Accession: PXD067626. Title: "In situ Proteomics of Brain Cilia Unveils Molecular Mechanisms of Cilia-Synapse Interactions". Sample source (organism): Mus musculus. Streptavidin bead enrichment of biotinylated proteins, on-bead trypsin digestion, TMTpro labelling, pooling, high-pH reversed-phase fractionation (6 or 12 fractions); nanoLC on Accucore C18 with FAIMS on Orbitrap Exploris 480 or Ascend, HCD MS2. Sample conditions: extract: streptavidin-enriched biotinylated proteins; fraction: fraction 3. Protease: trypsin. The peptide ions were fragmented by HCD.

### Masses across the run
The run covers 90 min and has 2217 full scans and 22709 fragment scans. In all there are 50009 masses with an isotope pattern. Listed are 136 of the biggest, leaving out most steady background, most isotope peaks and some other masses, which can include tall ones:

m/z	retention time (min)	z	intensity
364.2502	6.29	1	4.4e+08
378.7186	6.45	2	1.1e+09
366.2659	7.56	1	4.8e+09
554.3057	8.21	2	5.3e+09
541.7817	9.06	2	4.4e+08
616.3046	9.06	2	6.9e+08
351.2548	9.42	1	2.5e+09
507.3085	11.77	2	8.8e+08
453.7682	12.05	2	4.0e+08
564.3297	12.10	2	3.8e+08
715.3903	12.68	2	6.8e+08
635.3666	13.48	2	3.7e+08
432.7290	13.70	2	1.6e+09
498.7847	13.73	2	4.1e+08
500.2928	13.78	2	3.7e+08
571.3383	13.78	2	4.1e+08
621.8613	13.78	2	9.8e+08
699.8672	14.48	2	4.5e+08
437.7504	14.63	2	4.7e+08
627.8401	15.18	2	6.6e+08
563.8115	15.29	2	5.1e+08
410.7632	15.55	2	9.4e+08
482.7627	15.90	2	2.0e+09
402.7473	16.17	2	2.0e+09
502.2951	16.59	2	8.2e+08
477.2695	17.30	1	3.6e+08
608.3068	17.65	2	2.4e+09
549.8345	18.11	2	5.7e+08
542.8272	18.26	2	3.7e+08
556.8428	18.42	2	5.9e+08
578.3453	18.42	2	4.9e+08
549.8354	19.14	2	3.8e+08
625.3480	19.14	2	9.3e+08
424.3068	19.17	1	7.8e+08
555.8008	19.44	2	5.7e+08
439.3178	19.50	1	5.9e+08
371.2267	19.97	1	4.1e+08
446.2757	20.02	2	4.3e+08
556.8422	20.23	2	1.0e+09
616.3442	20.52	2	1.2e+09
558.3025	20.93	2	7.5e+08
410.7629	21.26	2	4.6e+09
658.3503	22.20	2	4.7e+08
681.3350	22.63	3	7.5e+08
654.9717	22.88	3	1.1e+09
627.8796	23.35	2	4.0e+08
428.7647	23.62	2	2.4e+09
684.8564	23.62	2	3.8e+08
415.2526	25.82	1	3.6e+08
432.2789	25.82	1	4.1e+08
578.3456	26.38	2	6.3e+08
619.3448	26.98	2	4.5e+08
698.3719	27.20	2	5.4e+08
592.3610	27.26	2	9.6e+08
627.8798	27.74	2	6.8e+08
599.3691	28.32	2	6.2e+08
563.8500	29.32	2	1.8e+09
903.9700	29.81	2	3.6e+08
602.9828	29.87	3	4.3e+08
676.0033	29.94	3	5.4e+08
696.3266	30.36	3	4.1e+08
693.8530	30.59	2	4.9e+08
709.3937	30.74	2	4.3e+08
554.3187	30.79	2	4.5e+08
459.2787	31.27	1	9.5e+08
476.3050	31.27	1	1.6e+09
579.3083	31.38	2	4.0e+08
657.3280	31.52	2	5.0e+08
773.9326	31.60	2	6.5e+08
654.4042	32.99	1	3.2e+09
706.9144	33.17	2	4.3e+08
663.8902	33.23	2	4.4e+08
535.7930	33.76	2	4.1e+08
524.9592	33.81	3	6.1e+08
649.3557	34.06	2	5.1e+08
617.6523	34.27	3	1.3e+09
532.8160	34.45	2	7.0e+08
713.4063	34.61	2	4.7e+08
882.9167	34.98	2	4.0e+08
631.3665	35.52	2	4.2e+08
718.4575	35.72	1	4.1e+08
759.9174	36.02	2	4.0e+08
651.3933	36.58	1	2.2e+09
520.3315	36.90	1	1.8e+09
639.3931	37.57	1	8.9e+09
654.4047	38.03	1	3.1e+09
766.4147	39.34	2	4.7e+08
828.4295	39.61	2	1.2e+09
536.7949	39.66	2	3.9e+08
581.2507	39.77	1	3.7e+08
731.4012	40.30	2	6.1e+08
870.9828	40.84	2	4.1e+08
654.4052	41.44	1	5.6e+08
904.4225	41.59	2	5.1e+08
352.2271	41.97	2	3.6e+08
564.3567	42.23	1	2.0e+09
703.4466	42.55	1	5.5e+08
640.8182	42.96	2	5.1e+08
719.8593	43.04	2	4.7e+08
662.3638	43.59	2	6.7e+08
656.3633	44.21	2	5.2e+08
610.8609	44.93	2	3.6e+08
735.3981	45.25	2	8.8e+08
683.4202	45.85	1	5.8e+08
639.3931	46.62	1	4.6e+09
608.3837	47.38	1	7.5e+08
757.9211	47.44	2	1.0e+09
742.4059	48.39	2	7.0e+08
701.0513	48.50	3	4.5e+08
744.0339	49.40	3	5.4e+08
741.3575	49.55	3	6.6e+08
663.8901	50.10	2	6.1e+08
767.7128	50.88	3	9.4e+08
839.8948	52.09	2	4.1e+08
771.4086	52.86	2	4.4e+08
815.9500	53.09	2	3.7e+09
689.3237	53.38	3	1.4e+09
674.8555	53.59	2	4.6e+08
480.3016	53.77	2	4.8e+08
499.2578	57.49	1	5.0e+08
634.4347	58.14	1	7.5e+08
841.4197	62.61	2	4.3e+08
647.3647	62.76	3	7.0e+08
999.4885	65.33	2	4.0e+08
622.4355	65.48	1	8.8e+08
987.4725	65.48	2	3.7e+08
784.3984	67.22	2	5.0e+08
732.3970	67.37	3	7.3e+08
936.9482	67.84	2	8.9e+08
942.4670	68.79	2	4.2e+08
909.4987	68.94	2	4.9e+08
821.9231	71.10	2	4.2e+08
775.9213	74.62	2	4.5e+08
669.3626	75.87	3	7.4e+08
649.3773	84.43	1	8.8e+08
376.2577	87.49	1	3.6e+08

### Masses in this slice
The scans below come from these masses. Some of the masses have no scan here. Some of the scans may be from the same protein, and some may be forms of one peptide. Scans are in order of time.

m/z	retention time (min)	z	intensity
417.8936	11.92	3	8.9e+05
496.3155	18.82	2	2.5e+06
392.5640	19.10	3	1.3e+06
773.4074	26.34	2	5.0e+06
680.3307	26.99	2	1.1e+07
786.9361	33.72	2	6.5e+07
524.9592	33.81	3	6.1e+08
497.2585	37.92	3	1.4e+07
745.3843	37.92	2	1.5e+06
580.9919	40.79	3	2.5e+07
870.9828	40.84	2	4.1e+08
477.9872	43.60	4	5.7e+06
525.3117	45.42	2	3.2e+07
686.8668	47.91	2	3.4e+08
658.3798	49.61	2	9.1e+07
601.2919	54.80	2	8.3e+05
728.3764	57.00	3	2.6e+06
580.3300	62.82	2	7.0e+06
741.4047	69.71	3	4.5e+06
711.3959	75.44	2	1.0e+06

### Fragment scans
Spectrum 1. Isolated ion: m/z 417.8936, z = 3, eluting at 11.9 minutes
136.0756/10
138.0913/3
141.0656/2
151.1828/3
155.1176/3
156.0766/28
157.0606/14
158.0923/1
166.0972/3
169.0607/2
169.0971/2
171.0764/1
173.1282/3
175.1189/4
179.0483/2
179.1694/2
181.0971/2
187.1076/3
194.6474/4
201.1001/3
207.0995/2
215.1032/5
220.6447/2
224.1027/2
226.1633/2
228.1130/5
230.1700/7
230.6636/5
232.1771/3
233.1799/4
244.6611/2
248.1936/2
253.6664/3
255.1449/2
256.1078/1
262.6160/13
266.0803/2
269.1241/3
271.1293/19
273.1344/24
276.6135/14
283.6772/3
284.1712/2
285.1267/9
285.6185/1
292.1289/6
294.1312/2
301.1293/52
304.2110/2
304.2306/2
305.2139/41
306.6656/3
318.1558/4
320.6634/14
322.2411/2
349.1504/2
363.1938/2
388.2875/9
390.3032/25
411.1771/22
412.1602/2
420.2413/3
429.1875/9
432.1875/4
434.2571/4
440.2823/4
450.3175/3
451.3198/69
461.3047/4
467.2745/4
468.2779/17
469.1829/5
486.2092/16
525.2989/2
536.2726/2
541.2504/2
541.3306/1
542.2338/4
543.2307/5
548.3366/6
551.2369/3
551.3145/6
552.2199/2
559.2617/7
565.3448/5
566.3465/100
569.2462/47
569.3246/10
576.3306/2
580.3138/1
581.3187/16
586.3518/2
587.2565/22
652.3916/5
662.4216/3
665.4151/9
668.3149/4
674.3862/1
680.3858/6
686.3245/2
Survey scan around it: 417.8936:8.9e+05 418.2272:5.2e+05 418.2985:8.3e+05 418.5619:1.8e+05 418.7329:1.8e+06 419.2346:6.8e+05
Top hit: HYQGTVDK[TMTpro] 99%
Fragment annotation: 136.0756 is Imm-Y | 187.1076 is int. VD-28 | 215.1032 is int. VD | 226.1633 is y1^2 | 273.1344 is a2 | 283.6772 is y2^2 | 285.1267 is b5-18^2 | 285.6185 is b5-17^2 | 292.1289 is int. YQ | 294.1312 is b5^2 | 301.1293 is b2 | 305.2139 is cleaved tag | 349.1504 is int. YQG | 411.1771 is b3-18 | 412.1602 is b3-17 | 429.1875 is b3 | 451.3198 is y1 | 467.2745 is y6-18^2 | 469.1829 is b4-17 | 486.2092 is b4 | 548.3366 is y2-18 | 559.2617 is a5 | 566.3465 is y2 | 569.2462 is b5-18 | 587.2565 is b5 | 665.4151 is y3 | 668.3149 is b6-18 | 686.3245 is b6

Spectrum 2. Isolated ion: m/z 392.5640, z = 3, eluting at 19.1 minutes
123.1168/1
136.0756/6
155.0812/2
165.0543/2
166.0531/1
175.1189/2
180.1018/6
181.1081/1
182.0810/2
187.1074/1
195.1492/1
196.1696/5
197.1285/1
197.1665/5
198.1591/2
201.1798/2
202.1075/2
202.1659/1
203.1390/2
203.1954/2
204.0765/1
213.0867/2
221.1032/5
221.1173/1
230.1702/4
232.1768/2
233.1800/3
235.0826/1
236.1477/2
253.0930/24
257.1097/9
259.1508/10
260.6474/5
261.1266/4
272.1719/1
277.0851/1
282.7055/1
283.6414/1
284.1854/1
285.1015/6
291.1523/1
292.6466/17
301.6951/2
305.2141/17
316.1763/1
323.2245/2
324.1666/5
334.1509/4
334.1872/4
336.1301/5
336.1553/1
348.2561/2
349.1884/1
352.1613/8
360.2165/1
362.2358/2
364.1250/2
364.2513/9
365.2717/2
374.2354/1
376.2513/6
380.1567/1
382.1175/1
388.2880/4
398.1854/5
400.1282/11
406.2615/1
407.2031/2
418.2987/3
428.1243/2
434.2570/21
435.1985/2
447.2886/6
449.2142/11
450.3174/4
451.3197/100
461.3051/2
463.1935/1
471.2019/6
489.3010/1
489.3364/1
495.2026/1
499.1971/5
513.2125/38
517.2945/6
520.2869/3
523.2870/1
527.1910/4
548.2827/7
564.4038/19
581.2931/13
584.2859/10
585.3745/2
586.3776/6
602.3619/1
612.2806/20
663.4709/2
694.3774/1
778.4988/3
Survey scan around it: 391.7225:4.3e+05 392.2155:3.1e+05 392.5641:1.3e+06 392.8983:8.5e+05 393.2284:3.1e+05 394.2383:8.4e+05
Top hit: IM[Oxidation]HDVIK[TMTpro] 95%
Fragment annotation: 197.1285 is b2-64 | 257.1097 is b4^2 | 261.1266 is b2 | 282.7055 is y2^2 | 305.2141 is cleaved tag | 334.1872 is b3-64 | 352.1613 is int. HDV | 398.1854 is b3 | 400.1282 is int. M[Oxidation]HD | 449.2142 is b4-64 | 451.3197 is y1 | 495.2026 is b4-18 | 499.1971 is int. M[Oxidation]HDV | 513.2125 is b4 | 523.2870 is y6-17^2 | 548.2827 is b5-64 | 564.4038 is y2 | 584.2859 is a5 | 612.2806 is b5 | 663.4709 is y3 | 778.4988 is y4

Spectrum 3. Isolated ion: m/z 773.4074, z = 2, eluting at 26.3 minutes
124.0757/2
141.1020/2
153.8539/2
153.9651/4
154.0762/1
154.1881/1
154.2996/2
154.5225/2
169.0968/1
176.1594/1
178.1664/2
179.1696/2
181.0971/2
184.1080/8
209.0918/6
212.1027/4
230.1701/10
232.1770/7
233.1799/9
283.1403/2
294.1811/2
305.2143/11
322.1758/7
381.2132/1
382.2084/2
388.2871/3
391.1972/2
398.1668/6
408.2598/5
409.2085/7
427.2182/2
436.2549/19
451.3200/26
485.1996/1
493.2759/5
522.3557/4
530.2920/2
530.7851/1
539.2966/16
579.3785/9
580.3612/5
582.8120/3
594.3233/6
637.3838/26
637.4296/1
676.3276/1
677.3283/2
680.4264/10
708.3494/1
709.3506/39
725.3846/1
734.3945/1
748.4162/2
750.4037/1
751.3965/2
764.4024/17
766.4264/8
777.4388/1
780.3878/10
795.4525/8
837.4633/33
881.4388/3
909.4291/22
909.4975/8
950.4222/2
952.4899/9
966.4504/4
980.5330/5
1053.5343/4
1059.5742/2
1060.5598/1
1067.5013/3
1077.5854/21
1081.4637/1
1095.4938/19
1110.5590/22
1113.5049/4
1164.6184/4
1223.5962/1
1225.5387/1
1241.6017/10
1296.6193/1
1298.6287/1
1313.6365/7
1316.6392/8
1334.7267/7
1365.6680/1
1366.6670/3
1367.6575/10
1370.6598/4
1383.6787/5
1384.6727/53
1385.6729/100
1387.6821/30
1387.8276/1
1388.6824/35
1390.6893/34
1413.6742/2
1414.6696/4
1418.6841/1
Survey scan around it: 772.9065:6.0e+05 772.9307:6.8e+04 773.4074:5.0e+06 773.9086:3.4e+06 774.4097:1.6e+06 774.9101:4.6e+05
Top hit: [TMTpro]-MGTDAEGEK[TMTpro] 99%
Fragment annotation: 305.2143 is cleaved tag | 408.2598 is a1 | 436.2549 is b1 | 451.3200 is y1 | 493.2759 is b2 | 580.3612 is y2 | 594.3233 is b3 | 637.3838 is y3 | 709.3506 is b4 | 748.4162 is y4-18 | 764.4024 is precursor-18^2 | 766.4264 is y4 | 780.3878 is b5 | 837.4633 is y5 | 881.4388 is a6 | 909.4291 is b6 | 952.4899 is y6 | 966.4504 is b7 | 1053.5343 is y7 | 1067.5013 is a8 | 1095.4938 is b8 | 1110.5590 is y8

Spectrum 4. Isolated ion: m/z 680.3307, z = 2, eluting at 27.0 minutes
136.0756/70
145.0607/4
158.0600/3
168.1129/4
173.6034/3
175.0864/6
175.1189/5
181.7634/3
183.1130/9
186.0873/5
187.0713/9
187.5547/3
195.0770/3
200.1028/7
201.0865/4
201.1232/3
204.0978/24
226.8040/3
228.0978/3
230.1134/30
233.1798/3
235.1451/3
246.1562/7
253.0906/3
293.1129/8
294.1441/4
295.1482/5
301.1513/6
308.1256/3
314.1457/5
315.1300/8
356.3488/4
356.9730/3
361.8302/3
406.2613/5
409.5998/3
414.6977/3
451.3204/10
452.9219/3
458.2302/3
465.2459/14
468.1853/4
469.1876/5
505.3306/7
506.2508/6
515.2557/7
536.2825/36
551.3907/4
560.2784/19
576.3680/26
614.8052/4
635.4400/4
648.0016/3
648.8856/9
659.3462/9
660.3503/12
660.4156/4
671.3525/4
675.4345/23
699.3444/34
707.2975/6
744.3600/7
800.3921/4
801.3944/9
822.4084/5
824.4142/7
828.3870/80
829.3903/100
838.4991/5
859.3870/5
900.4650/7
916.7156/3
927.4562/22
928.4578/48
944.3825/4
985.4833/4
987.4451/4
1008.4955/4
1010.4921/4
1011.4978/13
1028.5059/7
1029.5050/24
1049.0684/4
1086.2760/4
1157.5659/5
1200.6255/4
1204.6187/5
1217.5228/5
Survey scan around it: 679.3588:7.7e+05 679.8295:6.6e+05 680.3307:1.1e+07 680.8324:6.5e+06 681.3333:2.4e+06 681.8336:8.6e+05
Top hit: [TMTpro]-C[Carbamidomethyl]AYEVTQAN 99%
Fragment annotation: 136.0756 is Imm-Y | 186.0873 is y2-18 | 187.0713 is y2-17 | 204.0978 is y2 | 301.1513 is int. TQA | 314.1457 is y3-18 | 315.1300 is y3-17 | 465.2459 is b1 | 536.2825 is b2 | 671.3525 is a3 | 699.3444 is b3 | 800.3921 is a4 | 828.3870 is b4 | 927.4562 is b5 | 1010.4921 is b6-18 | 1028.5059 is b6

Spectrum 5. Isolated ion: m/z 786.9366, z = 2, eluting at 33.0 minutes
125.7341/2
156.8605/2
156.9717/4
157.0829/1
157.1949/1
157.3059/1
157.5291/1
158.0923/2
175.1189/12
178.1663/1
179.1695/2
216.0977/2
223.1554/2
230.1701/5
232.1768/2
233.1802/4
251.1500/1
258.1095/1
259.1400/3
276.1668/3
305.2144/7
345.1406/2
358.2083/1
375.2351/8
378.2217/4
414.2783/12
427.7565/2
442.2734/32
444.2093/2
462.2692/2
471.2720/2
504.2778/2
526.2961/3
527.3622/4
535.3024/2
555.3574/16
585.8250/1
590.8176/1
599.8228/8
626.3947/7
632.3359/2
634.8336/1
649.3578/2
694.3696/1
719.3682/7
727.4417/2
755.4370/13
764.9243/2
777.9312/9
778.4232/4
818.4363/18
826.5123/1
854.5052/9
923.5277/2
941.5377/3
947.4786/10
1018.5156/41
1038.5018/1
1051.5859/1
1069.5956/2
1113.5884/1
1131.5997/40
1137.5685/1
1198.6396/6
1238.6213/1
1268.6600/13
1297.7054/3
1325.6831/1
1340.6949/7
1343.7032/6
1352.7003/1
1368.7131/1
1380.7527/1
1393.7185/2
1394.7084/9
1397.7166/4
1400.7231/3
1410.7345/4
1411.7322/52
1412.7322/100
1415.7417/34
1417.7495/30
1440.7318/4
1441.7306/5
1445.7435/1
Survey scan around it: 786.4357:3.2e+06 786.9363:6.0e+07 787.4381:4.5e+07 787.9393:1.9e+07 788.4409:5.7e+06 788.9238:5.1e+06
Top hit: [TMTpro]-HIAEVSQEVTR 99%
Fragment annotation: 158.0923 is y1-17 | 175.1189 is y1 | 216.0977 is int. SQ | 258.1095 is int. QE | 259.1400 is y2-17 | 276.1668 is y2 | 305.2144 is cleaved tag | 345.1406 is int. SQE | 358.2083 is y3-17 | 375.2351 is y3 | 414.2783 is a1 | 427.7565 is b5^2 | 442.2734 is b1 | 444.2093 is int. EVSQ | 462.2692 is b6-18^2 | 471.2720 is b6^2 | 504.2778 is y4 | 526.2961 is b7-18^2 | 527.3622 is a2 | 535.3024 is b7^2 | 555.3574 is b2 | 590.8176 is b8-18^2 | 599.8228 is b8^2 | 626.3947 is b3 | 632.3359 is y5 | 649.3578 is b9^2 | 719.3682 is y6 | 727.4417 is a4 | 755.4370 is b4 | 777.9312 is precursor-18^2 | 778.4232 is precursor-17^2 | 818.4363 is y7 | 826.5123 is a5 | 854.5052 is b5 | 923.5277 is b6-18 | 941.5377 is b6 | 947.4786 is y8 | 1018.5156 is y9 | 1051.5859 is b7-18 | 1069.5956 is b7 | 1113.5884 is y10-18 | 1131.5997 is y10 | 1198.6396 is b8 | 1297.7054 is b9 | 1380.7527 is b10-18

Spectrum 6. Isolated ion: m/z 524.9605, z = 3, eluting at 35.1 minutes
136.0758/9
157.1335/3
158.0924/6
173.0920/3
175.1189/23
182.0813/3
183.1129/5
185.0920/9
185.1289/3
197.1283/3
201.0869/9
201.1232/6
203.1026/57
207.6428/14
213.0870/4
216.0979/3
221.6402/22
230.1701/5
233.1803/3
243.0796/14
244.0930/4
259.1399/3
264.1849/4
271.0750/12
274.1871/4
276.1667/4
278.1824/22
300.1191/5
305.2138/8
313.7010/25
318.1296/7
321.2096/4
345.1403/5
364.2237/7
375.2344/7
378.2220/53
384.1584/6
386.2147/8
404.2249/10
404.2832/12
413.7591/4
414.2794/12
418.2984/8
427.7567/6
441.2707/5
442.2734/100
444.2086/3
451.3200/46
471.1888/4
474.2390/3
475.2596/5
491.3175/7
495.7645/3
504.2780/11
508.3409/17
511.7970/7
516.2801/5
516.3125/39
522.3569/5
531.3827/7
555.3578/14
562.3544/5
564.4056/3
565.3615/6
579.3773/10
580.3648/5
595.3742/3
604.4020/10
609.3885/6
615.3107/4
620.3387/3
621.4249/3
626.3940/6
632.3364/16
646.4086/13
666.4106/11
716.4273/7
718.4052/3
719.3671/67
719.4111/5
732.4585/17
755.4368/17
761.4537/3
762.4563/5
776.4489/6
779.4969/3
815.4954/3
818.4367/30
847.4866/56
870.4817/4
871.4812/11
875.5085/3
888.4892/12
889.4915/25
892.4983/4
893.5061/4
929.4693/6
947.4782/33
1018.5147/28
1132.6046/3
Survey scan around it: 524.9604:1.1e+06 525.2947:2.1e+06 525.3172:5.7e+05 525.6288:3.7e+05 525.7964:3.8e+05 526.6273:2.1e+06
Same neutral mass as scan 5, in a different charge state, but 2 min later. The peaks in common include scan 5's y2, y3, y4, y5, y6, y7, y8 and y9.
Top hit: [TMTpro]-HIAEVSQEVTR 99%
Fragment annotation: 157.1335 is int. IA-28 | 158.0924 is y1-17 | 173.0920 is int. AE-28 | 175.1189 is y1 | 183.1129 is int. VT-18 | 185.1289 is int. IA | 201.0869 is int. AE | 201.1232 is int. VT | 216.0979 is int. SQ | 221.6402 is b1^2 | 259.1399 is y2-17 | 276.1667 is y2 | 278.1824 is b2^2 | 305.2138 is cleaved tag | 313.7010 is b3^2 | 345.1403 is int. SQE | 375.2344 is y3 | 378.2220 is b4^2 | 414.2794 is a1 | 427.7567 is b5^2 | 442.2734 is b1 | 444.2086 is int. EVSQ | 474.2390 is y8^2 | 504.2780 is y4 | 555.3578 is b2 | 615.3107 is y5-17 | 626.3940 is b3 | 632.3364 is y5 | 719.3671 is y6 | 755.4368 is b4 | 818.4367 is y7 | 929.4693 is y8-18 | 947.4782 is y8 | 1018.5147 is y9

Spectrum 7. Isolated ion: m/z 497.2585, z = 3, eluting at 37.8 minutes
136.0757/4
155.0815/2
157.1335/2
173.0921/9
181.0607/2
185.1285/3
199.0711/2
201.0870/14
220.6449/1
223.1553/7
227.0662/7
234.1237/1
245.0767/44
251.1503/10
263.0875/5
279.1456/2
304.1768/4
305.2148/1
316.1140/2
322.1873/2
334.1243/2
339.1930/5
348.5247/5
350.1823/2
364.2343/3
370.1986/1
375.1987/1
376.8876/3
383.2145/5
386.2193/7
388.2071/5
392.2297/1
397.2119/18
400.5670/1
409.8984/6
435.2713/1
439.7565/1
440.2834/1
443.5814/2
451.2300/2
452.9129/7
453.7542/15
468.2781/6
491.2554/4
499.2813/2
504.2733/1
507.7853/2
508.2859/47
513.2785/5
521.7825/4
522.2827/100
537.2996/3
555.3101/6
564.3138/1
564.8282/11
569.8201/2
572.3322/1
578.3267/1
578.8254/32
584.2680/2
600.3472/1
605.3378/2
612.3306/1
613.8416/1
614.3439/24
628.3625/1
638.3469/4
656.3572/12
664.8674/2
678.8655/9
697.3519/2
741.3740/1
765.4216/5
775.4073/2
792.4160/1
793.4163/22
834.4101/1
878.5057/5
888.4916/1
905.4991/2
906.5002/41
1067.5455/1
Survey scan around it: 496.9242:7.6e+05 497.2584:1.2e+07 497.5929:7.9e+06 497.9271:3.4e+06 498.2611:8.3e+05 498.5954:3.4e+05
Top hit: [TMTpro]-YSTHLHLAED 99%
Fragment annotation: 136.0757 is Imm-Y | 157.1335 is int. LA-28 | 173.0921 is int. AE-28 | 185.1285 is int. LA | 201.0870 is int. AE | 223.1553 is int. HL-28 | 245.0767 is y2-18 | 251.1503 is int. HL | 263.0875 is y2 | 305.2148 is cleaved tag | 316.1140 is y3-18 | 322.1873 is int. HLA | 334.1243 is y3 | 364.2343 is int. LHL | 388.2071 is b4-18^2 | 397.2119 is b4^2 | 435.2713 is int. LHLA | 440.2834 is a1 | 451.2300 is int. HLAE | 453.7542 is b5^2 | 468.2781 is b1 | 491.2554 is precursor-18^3 | 513.2785 is b6-18^2 | 522.2827 is b6^2 | 537.2996 is b2-18 | 555.3101 is b2 | 569.8201 is b7-18^2 | 578.8254 is b7^2 | 584.2680 is y5 | 605.3378 is b8-18^2 | 614.3439 is b8^2 | 628.3625 is a3 | 638.3469 is b3-18 | 656.3572 is b3 | 678.8655 is b9^2 | 697.3519 is y6 | 765.4216 is a4 | 775.4073 is b4-18 | 793.4163 is b4 | 834.4101 is y7 | 878.5057 is a5 | 888.4916 is b5-18 | 906.5002 is b5

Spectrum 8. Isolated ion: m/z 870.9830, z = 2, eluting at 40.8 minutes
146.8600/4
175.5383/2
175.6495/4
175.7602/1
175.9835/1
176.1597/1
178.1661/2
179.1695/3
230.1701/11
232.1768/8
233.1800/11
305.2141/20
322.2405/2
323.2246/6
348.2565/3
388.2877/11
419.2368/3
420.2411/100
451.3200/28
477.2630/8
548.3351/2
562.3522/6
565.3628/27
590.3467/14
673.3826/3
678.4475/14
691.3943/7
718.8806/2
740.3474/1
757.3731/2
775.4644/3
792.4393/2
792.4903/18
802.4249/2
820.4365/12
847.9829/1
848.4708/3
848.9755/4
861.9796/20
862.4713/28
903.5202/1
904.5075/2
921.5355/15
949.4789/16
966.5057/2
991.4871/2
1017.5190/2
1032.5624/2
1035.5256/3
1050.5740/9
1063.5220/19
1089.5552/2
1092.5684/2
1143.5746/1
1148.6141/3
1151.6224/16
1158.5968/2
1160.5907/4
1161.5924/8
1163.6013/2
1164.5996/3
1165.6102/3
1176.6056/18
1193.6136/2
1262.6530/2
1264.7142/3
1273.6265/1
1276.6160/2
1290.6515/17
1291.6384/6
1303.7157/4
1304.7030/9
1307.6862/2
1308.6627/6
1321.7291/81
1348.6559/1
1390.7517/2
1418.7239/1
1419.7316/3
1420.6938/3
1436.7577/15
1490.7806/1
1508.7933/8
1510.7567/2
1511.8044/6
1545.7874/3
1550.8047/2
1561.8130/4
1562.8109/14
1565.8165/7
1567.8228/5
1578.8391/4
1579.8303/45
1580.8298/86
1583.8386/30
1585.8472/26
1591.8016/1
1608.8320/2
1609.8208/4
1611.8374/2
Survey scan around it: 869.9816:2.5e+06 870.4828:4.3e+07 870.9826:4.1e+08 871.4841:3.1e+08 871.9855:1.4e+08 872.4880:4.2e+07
Top hit: [TMTpro]-N[Deamidated]GITEENLNK[TMTpro] 99%
Fragment annotation: 305.2141 is cleaved tag | 420.2411 is b1 | 451.3200 is y1 | 477.2630 is b2 | 548.3351 is y2-17 | 562.3522 is a3 | 565.3628 is y2 | 590.3467 is b3 | 673.3826 is b4-18 | 678.4475 is y3 | 691.3943 is b4 | 775.4644 is y4-17 | 792.4393 is a5 | 792.4903 is y4 | 802.4249 is b5-18 | 820.4365 is b5 | 861.9796 is precursor-18^2 | 862.4713 is precursor-17^2 | 903.5202 is y5-18 | 904.5075 is y5-17 | 921.5355 is y5 | 949.4789 is b6 | 1032.5624 is y6-18 | 1035.5256 is a7 | 1050.5740 is y6 | 1063.5220 is b7 | 1148.6141 is a8 | 1151.6224 is y7 | 1158.5968 is b8-18 | 1176.6056 is b8 | 1262.6530 is a9 | 1264.7142 is y8 | 1273.6265 is b9-17 | 1290.6515 is b9 | 1303.7157 is y9-18 | 1304.7030 is y9-17 | 1321.7291 is y9

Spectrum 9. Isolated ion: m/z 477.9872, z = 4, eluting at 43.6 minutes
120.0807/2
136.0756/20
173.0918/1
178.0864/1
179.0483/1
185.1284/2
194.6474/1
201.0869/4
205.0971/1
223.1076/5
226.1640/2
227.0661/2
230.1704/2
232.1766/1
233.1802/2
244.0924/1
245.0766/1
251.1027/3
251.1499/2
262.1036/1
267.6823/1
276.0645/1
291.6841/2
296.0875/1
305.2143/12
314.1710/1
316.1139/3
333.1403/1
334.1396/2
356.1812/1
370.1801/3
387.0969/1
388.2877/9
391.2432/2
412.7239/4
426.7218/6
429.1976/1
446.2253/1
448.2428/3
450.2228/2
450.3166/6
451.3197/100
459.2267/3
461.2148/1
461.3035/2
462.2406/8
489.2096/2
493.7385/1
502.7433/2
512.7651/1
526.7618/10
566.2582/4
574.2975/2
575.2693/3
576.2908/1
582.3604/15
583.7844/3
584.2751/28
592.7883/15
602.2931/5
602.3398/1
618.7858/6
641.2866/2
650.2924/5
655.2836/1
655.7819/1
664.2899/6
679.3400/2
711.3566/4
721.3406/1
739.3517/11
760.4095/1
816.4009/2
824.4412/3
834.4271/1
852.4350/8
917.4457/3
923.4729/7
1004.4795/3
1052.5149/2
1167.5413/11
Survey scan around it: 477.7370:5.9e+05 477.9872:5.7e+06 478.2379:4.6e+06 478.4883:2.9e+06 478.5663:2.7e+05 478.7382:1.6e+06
Top hit: YSTHLHLAEDC[Carbamidomethyl]MK[TMTpro] 99%
Fragment annotation: 136.0756 is Imm-Y | 173.0918 is int. AE-28 | 185.1284 is int. LA | 201.0869 is int. AE | 223.1076 is a2 | 226.1640 is y1^2 | 227.0661 is int. ED-18 | 245.0766 is int. ED | 251.1027 is b2 | 251.1499 is int. HL | 276.0645 is int. DC[Carbamidomethyl] | 291.6841 is y2^2 | 305.2143 is cleaved tag | 314.1710 is int. LAE | 316.1139 is int. AED | 334.1396 is b3-18 | 370.1801 is b6^2 | 426.7218 is b7^2 | 429.1976 is int. LAED | 451.3197 is y1 | 461.2148 is a4 | 462.2406 is b8^2 | 489.2096 is b4 | 493.7385 is y5^2 | 526.7618 is b9^2 | 574.2975 is a5 | 575.2693 is b10-18^2 | 582.3604 is y2 | 584.2751 is b10^2 | 602.2931 is b5 | 655.2836 is b11-18^2 | 655.7819 is b11-18^2 13C | 664.2899 is b11^2 | 711.3566 is a6 | 721.3406 is b6-18 | 739.3517 is b6 | 824.4412 is a7 | 834.4271 is b7-18 | 852.4350 is b7 | 923.4729 is b8 | 1052.5149 is b9 | 1167.5413 is b10

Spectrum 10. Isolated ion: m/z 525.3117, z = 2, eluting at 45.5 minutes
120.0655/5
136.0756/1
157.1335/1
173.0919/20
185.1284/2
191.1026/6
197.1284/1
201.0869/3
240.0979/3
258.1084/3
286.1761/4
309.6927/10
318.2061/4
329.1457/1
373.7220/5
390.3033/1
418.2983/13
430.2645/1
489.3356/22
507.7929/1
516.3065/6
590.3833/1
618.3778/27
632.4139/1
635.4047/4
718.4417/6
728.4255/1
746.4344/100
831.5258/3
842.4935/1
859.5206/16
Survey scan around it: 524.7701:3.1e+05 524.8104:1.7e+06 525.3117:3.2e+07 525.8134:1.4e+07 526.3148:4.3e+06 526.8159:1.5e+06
Top hit: [TMTpro]-LAEQIAT 99%
Fragment annotation: 120.0655 is y1 | 157.1335 is int. IA-28 | 173.0919 is y2-18 | 185.1284 is int. IA | 191.1026 is y2 | 201.0869 is int. AE | 240.0979 is int. EQ-18 | 258.1084 is int. EQ | 286.1761 is y3-18 | 329.1457 is int. AEQ | 390.3033 is a1 | 418.2983 is b1 | 489.3356 is b2 | 516.3065 is precursor-18^2 | 590.3833 is a3 | 618.3778 is b3 | 718.4417 is a4 | 728.4255 is b4-18 | 746.4344 is b4 | 831.5258 is a5 | 842.4935 is b5-17 | 859.5206 is b5

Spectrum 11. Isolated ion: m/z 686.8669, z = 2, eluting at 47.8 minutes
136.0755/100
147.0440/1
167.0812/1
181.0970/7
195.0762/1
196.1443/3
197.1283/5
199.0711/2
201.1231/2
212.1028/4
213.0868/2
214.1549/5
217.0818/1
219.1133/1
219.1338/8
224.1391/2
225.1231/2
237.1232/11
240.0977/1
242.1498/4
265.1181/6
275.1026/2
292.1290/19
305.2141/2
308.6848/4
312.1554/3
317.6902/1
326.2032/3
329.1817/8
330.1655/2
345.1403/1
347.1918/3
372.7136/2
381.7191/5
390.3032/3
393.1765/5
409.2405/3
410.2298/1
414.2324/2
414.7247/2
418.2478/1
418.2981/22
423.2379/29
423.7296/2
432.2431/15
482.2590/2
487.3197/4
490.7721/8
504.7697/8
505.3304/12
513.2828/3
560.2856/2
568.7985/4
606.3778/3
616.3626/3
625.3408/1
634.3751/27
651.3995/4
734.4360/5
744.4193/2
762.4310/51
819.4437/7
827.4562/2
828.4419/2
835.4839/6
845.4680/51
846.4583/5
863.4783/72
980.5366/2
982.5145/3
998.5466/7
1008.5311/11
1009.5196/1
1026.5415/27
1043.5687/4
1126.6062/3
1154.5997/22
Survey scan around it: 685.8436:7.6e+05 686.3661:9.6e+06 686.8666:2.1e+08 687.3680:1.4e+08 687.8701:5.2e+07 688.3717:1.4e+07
Top hit: [TMTpro]-ISEQTYQLS 99%
Fragment annotation: 136.0755 is Imm-Y | 199.0711 is int. SE-18 | 201.1231 is y2-18 | 214.1549 is int. QL-28 | 217.0818 is int. SE | 219.1338 is y2 | 237.1232 is int. TY-28 | 242.1498 is int. QL | 265.1181 is int. TY | 292.1290 is int. YQ | 305.2141 is cleaved tag | 329.1817 is y3-18 | 330.1655 is y3-17 | 345.1403 is int. SEQ | 347.1918 is y3 | 390.3032 is a1 | 393.1765 is int. QTY | 418.2981 is b1 | 487.3197 is b2-18 | 505.3304 is b2 | 606.3778 is a3 | 616.3626 is b3-18 | 634.3751 is b3 | 734.4360 is a4 | 744.4193 is b4-18 | 762.4310 is b4 | 835.4839 is a5 | 845.4680 is b5-18 | 846.4583 is b5-17 | 863.4783 is b5 | 998.5466 is a6 | 1008.5311 is b6-18 | 1009.5196 is b6-17 | 1026.5415 is b6 | 1126.6062 is a7 | 1154.5997 is b7

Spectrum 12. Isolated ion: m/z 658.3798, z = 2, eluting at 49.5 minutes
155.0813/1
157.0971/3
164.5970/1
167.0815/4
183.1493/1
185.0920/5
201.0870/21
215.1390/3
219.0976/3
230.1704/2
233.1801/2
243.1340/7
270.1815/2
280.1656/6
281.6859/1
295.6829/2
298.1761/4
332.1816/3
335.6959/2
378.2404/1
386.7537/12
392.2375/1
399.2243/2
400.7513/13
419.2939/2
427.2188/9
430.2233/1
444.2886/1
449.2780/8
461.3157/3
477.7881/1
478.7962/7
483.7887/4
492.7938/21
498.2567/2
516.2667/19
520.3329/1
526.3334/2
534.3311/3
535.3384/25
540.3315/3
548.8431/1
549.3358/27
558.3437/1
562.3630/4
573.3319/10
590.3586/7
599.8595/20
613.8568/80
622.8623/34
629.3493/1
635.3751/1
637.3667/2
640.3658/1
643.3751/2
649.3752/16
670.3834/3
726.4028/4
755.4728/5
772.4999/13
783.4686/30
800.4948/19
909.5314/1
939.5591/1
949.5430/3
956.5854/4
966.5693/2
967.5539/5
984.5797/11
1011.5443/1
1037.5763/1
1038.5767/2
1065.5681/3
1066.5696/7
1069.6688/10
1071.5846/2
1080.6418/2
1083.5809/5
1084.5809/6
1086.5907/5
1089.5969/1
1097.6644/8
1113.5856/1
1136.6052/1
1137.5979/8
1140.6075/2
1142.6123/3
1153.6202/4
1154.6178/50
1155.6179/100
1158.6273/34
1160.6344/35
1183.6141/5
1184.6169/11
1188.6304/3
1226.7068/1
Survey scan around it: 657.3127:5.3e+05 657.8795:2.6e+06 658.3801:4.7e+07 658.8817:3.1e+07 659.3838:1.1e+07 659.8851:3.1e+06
Top hit: [TMTpro]-REPLPSLEA 95%; alternatively [TMTpro]-REPIPSLEA 5%
The I/L forms fit the peaks equally well.
Fragment annotation (top candidate): 201.0870 is y2-18 | 219.0976 is y2 | 280.1656 is int. LPS-18 | 298.1761 is int. LPS | 332.1816 is y3 | 392.2375 is b4-17^2 | 400.7513 is b4^2 | 427.2188 is int. PSLE | 449.2780 is b5^2 | 461.3157 is b1 | 483.7887 is b6-18^2 | 492.7938 is b6^2 | 498.2567 is y5-18 | 516.2667 is y5 | 540.3315 is b7-18^2 | 549.3358 is b7^2 | 562.3630 is a2 | 573.3319 is b2-17 | 590.3586 is b2 | 613.8568 is b8^2 | 629.3493 is y6 | 649.3752 is precursor-18^2 | 670.3834 is b3-17 | 726.4028 is y7 | 772.4999 is a4 | 783.4686 is b4-17 | 800.4948 is b4 | 956.5854 is a6 | 966.5693 is b6-18 | 967.5539 is b6-17 | 984.5797 is b6 | 1069.6688 is a7 | 1080.6418 is b7-17 | 1097.6644 is b7 | 1226.7068 is b8

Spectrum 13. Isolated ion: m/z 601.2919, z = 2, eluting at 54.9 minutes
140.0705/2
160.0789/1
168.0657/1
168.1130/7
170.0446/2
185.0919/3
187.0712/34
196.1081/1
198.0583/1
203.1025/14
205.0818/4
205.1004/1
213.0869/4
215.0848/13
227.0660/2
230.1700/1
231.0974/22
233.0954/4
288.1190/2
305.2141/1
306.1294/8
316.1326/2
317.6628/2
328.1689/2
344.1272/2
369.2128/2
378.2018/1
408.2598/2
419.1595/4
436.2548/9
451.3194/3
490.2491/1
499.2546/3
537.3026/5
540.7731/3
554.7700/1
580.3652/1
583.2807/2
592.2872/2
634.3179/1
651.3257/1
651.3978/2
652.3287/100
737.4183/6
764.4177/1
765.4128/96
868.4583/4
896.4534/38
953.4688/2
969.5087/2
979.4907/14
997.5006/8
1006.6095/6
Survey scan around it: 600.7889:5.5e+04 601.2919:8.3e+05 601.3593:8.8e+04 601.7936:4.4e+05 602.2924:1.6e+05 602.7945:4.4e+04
Top hit: [TMTpro]-MTDIMTEG 99%
Fragment annotation: 187.0712 is y2-18 | 203.1025 is int. TE-28 | 205.0818 is y2 | 205.1004 is int. MT-28 | 213.0869 is int. TE-18 | 215.0848 is int. MT-18 | 231.0974 is int. TE | 233.0954 is int. MT | 288.1190 is y3-18 | 305.2141 is cleaved tag | 306.1294 is y3 | 408.2598 is a1 | 419.1595 is y4-18 | 436.2548 is b1 | 537.3026 is b2 | 592.2872 is precursor-18^2 | 634.3179 is b3-18 | 652.3287 is b3 | 737.4183 is a4 | 765.4128 is b4 | 868.4583 is a5 | 896.4534 is b5 | 969.5087 is a6 | 979.4907 is b6-18 | 997.5006 is b6

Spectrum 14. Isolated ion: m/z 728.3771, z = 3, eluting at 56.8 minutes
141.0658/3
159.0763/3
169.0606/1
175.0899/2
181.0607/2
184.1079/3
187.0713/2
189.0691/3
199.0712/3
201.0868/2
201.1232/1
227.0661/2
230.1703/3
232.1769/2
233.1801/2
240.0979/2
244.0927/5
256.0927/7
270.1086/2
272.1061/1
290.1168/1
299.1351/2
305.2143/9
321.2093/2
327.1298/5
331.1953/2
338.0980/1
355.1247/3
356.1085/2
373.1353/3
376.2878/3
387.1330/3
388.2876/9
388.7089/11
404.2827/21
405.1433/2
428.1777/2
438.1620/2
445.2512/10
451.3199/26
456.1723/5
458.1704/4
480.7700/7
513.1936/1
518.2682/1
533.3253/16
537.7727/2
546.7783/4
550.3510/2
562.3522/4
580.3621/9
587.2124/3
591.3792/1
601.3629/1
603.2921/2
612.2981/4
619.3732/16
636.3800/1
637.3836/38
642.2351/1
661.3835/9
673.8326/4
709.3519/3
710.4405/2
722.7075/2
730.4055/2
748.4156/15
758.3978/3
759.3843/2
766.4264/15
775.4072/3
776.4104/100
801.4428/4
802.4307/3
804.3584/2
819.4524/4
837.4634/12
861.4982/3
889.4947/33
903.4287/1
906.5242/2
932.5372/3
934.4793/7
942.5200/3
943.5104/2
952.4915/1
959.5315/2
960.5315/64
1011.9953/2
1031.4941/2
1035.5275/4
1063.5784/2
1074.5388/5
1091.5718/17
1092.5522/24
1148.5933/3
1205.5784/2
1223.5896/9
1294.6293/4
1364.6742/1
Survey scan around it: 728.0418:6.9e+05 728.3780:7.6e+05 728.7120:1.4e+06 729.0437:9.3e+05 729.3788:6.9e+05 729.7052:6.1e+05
Against scan 3, the neutral mass is about 637.31 Da heavier. The peaks in common include that scan's y1, y2, y3, y4, y5 and y6.
Top hit: [TMTpro]-VEQDLAMGT[Dehydrated]DAEGEK[TMTpro] 65%; alternatively [TMTpro]-VEQDLAMGTD[Dehydrated]AEGEK[TMTpro] 15%; alternatively [TMTpro]-VEQDLAMGTDAE[Dehydrated]GEK[TMTpro] 5%
Positional isomers that this scan does not fully resolve.
Fragment annotation (top candidate): 141.0658 is int. GT[Dehydrated] | 159.0763 is int. DA-28 | 181.0607 is int. T[Dehydrated]D-18 | 187.0713 is int. DA | 189.0691 is int. MG | 199.0712 is int. T[Dehydrated]D | 201.0868 is int. AE | 244.0927 is int. QD | 256.0927 is int. GT[Dehydrated]D | 270.1086 is int. T[Dehydrated]DA | 272.1061 is int. MGT[Dehydrated] | 305.2143 is cleaved tag | 327.1298 is int. GT[Dehydrated]DA | 355.1247 is int. EQD-18 | 373.1353 is int. EQD | 376.2878 is a1 | 387.1330 is int. MGT[Dehydrated]D | 404.2827 is b1 | 451.3199 is y1 | 518.2682 is y7^2 | 533.3253 is b2 | 537.7727 is y8-18^2 | 546.7783 is y8^2 | 562.3522 is y2-18 | 580.3621 is y2 | 603.2921 is y9-18^2 | 612.2981 is y9^2 | 619.3732 is y3-18 | 637.3836 is y3 | 661.3835 is b3 | 722.7075 is precursor-17^3 | 748.4156 is y4-18 | 758.3978 is b4-18 | 759.3843 is b4-17 | 766.4264 is y4 | 776.4104 is b4 | 819.4524 is y5-18 | 837.4634 is y5 | 861.4982 is a5 | 889.4947 is b5 | 932.5372 is a6 | 934.4793 is y6-18 | 942.5200 is b6-18 | 943.5104 is b6-17 | 952.4915 is y6 | 960.5315 is b6 | 1035.5275 is y7 | 1063.5784 is a7 | 1074.5388 is b7-17 | 1091.5718 is b7 | 1092.5522 is y8 | 1148.5933 is b8 | 1205.5784 is y9-18 | 1223.5896 is y9 | 1294.6293 is y10

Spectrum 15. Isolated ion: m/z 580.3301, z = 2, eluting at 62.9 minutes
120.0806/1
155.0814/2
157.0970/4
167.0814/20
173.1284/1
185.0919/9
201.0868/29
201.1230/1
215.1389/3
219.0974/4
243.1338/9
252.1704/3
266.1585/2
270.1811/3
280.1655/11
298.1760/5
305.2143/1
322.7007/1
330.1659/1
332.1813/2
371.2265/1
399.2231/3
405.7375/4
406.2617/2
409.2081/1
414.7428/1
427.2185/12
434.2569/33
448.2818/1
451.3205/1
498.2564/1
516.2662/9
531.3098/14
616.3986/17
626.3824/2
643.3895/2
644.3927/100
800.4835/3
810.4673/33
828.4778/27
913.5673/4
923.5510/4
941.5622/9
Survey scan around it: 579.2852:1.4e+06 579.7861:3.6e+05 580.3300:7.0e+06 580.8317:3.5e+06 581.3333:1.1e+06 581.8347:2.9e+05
Relative to scan 12, the neutral mass is about 156.10 Da lighter. The peaks in common include that scan's y2, y3 and y5. Moved by the same mass: scan 12's b2 to 434.2569 (b1 here), b4 to 644.3927 (b3 here), b6 to 828.4778 (b5 here), b7 to 941.5622 (b6 here).
Top hit: [TMTpro]-EPLPSLEA 90%; alternatively [TMTpro]-EPIPSLEA 5%
The I/L forms fit the peaks equally well.
Fragment annotation (top candidate): 157.0970 is int. PS-28 | 167.0814 is int. PS-18 | 173.1284 is int. SL-28 | 185.0919 is int. PS | 201.0868 is y2-18 | 201.1230 is int. SL | 215.1389 is int. LE-28 | 219.0974 is y2 | 243.1338 is int. LE | 280.1655 is int. LPS-18 | 298.1760 is int. LPS | 305.2143 is cleaved tag | 330.1659 is int. SLE | 332.1813 is y3 | 406.2617 is a1 | 427.2185 is int. PSLE | 434.2569 is b1 | 498.2564 is y5-18 | 516.2662 is y5 | 531.3098 is b2 | 616.3986 is a3 | 626.3824 is b3-18 | 644.3927 is b3 | 800.4835 is a5 | 810.4673 is b5-18 | 828.4778 is b5 | 913.5673 is a6 | 923.5510 is b6-18 | 941.5622 is b6

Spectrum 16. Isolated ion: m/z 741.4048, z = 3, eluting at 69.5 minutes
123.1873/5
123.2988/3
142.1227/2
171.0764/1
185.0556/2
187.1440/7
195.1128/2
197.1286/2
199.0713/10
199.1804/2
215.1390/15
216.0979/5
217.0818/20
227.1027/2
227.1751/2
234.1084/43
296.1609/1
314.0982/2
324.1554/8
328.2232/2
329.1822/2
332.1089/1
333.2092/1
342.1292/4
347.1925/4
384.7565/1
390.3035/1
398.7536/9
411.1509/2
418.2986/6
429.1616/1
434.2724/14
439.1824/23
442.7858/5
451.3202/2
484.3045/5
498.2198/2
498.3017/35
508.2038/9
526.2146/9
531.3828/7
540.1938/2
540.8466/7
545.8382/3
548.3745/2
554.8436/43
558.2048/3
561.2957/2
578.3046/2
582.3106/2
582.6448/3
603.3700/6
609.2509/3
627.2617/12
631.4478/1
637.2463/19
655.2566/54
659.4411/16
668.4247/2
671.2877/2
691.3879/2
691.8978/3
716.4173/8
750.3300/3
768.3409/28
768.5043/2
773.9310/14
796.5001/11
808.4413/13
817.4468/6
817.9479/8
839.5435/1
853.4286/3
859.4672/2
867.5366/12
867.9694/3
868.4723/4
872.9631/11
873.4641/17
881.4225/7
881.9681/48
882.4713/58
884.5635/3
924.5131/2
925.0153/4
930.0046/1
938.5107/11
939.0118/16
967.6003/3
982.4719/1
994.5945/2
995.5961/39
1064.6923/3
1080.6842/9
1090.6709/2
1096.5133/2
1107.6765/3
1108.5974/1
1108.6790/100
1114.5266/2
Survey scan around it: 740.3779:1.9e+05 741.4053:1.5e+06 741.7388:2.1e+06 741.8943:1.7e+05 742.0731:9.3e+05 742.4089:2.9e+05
Top hit: [TMTpro]-LIQHAQIPPEDSEIITN 99%
Fragment annotation: 187.1440 is int. IT-28 | 195.1128 is int. PP | 197.1286 is int. IT-18 | 199.1804 is int. II-28 | 215.1390 is int. IT | 216.0979 is y2-18 | 217.0818 is y2-17 | 227.1027 is int. PE | 227.1751 is int. II | 234.1084 is y2 | 314.0982 is int. EDS-18 | 324.1554 is int. PPE | 328.2232 is int. IIT | 329.1822 is y3-18 | 332.1089 is int. EDS | 342.1292 is int. PED | 347.1925 is y3 | 390.3035 is a1 | 398.7536 is b4^2 | 418.2986 is b1 | 429.1616 is int. PEDS | 434.2724 is b5^2 | 439.1824 is int. PPED | 498.3017 is b6^2 | 526.2146 is int. PPEDS | 531.3828 is b2 | 545.8382 is b7-18^2 | 554.8436 is b7^2 | 558.2048 is int. PEDSE | 603.3700 is b8^2 | 631.4478 is a3 | 655.2566 is int. PPEDSE | 659.4411 is b3 | 671.2877 is int. PEDSEI | 716.4173 is b10^2 | 768.5043 is a4 | 773.9310 is b11^2 | 796.5001 is b4 | 808.4413 is b12-18^2 | 817.4468 is b12^2 | 817.9479 is b12^2 13C | 839.5435 is a5 | 867.5366 is b5 | 872.9631 is b13-18^2 | 873.4641 is b13-18^2 13C | 881.9681 is b13^2 | 882.4713 is b13^2 13C | 930.0046 is b14-17^2 | 938.5107 is b14^2 | 939.0118 is b14^2 13C | 967.6003 is a6 | 995.5961 is b6 | 1080.6842 is a7 | 1090.6709 is b7-18 | 1096.5133 is y10-18 | 1108.6790 is b7 | 1114.5266 is y10

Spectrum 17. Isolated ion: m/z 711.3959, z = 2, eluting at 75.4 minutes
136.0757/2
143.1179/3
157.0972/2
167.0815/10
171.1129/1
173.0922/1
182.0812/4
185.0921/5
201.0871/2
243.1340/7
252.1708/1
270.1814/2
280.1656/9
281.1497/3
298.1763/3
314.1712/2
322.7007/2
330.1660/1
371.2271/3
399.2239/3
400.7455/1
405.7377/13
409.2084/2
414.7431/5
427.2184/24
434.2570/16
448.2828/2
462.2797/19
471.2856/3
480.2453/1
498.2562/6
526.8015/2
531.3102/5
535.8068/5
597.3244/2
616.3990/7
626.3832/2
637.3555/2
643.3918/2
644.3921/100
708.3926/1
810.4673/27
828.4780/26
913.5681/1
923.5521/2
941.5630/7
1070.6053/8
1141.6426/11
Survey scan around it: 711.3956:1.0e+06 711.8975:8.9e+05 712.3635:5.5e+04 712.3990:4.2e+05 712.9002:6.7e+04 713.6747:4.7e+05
Against scan 15, the neutral mass is about 262.13 Da heavier. Shared peaks include that scan's b1, b2, b3, b5 and b6.
Top hit: [TMTpro]-EPLPSLEAVY 99%
Fragment annotation: 136.0757 is Imm-Y | 143.1179 is int. AV-28 | 157.0972 is int. PS-28 | 167.0815 is int. PS-18 | 171.1129 is int. AV | 173.0922 is int. EA-28 | 182.0812 is y1 | 185.0921 is int. PS | 201.0871 is int. EA | 243.1340 is int. LE | 280.1656 is int. LPS-18 | 281.1497 is y2 | 298.1763 is int. LPS | 314.1712 is int. LEA | 330.1660 is int. SLE | 427.2184 is int. PSLE | 434.2570 is b1 | 498.2562 is int. PSLEA | 531.3102 is b2 | 597.3244 is int. PSLEAV | 616.3990 is a3 | 626.3832 is b3-18 | 637.3555 is int. PLPSLE | 644.3921 is b3 | 810.4673 is b5-18 | 828.4780 is b5 | 913.5681 is a6 | 923.5521 is b6-18 | 941.5630 is b6 | 1070.6053 is b7 | 1141.6426 is b8

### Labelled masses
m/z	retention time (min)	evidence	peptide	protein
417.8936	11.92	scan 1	HYQGTVDK[TMTpro]	Stxbp1
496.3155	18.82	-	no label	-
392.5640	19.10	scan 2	IM[Oxidation]HDVIK[TMTpro]	Stxbp1
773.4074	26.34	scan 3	[TMTpro]-MGTDAEGEK[TMTpro]	Stxbp1
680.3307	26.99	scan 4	[TMTpro]-C[Carbamidomethyl]AYEVTQAN	Stxbp1
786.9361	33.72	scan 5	[TMTpro]-HIAEVSQEVTR	Stxbp1
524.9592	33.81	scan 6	[TMTpro]-HIAEVSQEVTR	Stxbp1
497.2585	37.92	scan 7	[TMTpro]-YSTHLHLAED	Stxbp1
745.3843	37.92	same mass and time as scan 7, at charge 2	[TMTpro]-YSTHLHLAED	Stxbp1
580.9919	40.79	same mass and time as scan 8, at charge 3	[TMTpro]-N[Deamidated]GITEENLNK[TMTpro]	Stxbp1
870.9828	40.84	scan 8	[TMTpro]-N[Deamidated]GITEENLNK[TMTpro]	Stxbp1
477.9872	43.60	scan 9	YSTHLHLAEDC[Carbamidomethyl]MK[TMTpro]	Stxbp1
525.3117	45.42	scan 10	[TMTpro]-LAEQIAT	Stxbp1
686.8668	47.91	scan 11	[TMTpro]-ISEQTYQLS	Stxbp1
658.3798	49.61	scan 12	[TMTpro]-REPLPSLEA	Stxbp1 (or a close relative)
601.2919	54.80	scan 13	[TMTpro]-MTDIMTEG	Stxbp1
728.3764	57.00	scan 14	[TMTpro]-VEQDLAMGT[Dehydrated]DAEGEK[TMTpro] (site uncertain)	Stxbp1
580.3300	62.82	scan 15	[TMTpro]-EPLPSLEA	Stxbp1 (or a close relative)
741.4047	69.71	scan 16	[TMTpro]-LIQHAQIPPEDSEIITN	Stxbp1
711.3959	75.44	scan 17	[TMTpro]-EPLPSLEAVY	Stxbp1

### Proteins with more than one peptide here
- Scans 1, 2, 3, 4, 5, 6, 7, 8, 9, 10, 11, 12, 13, 14, 15, 16 and 17: 16 peptides of Syntaxin-binding protein 1 (Stxbp1, O08599). These scans cover residues 14-20, 47-54, 65-75, 172-178, 295-305, 344-364, 368-382, 416-442, 468-476 and 552-560 of its 594 residues. 2 of the peptides could also come from a close relative.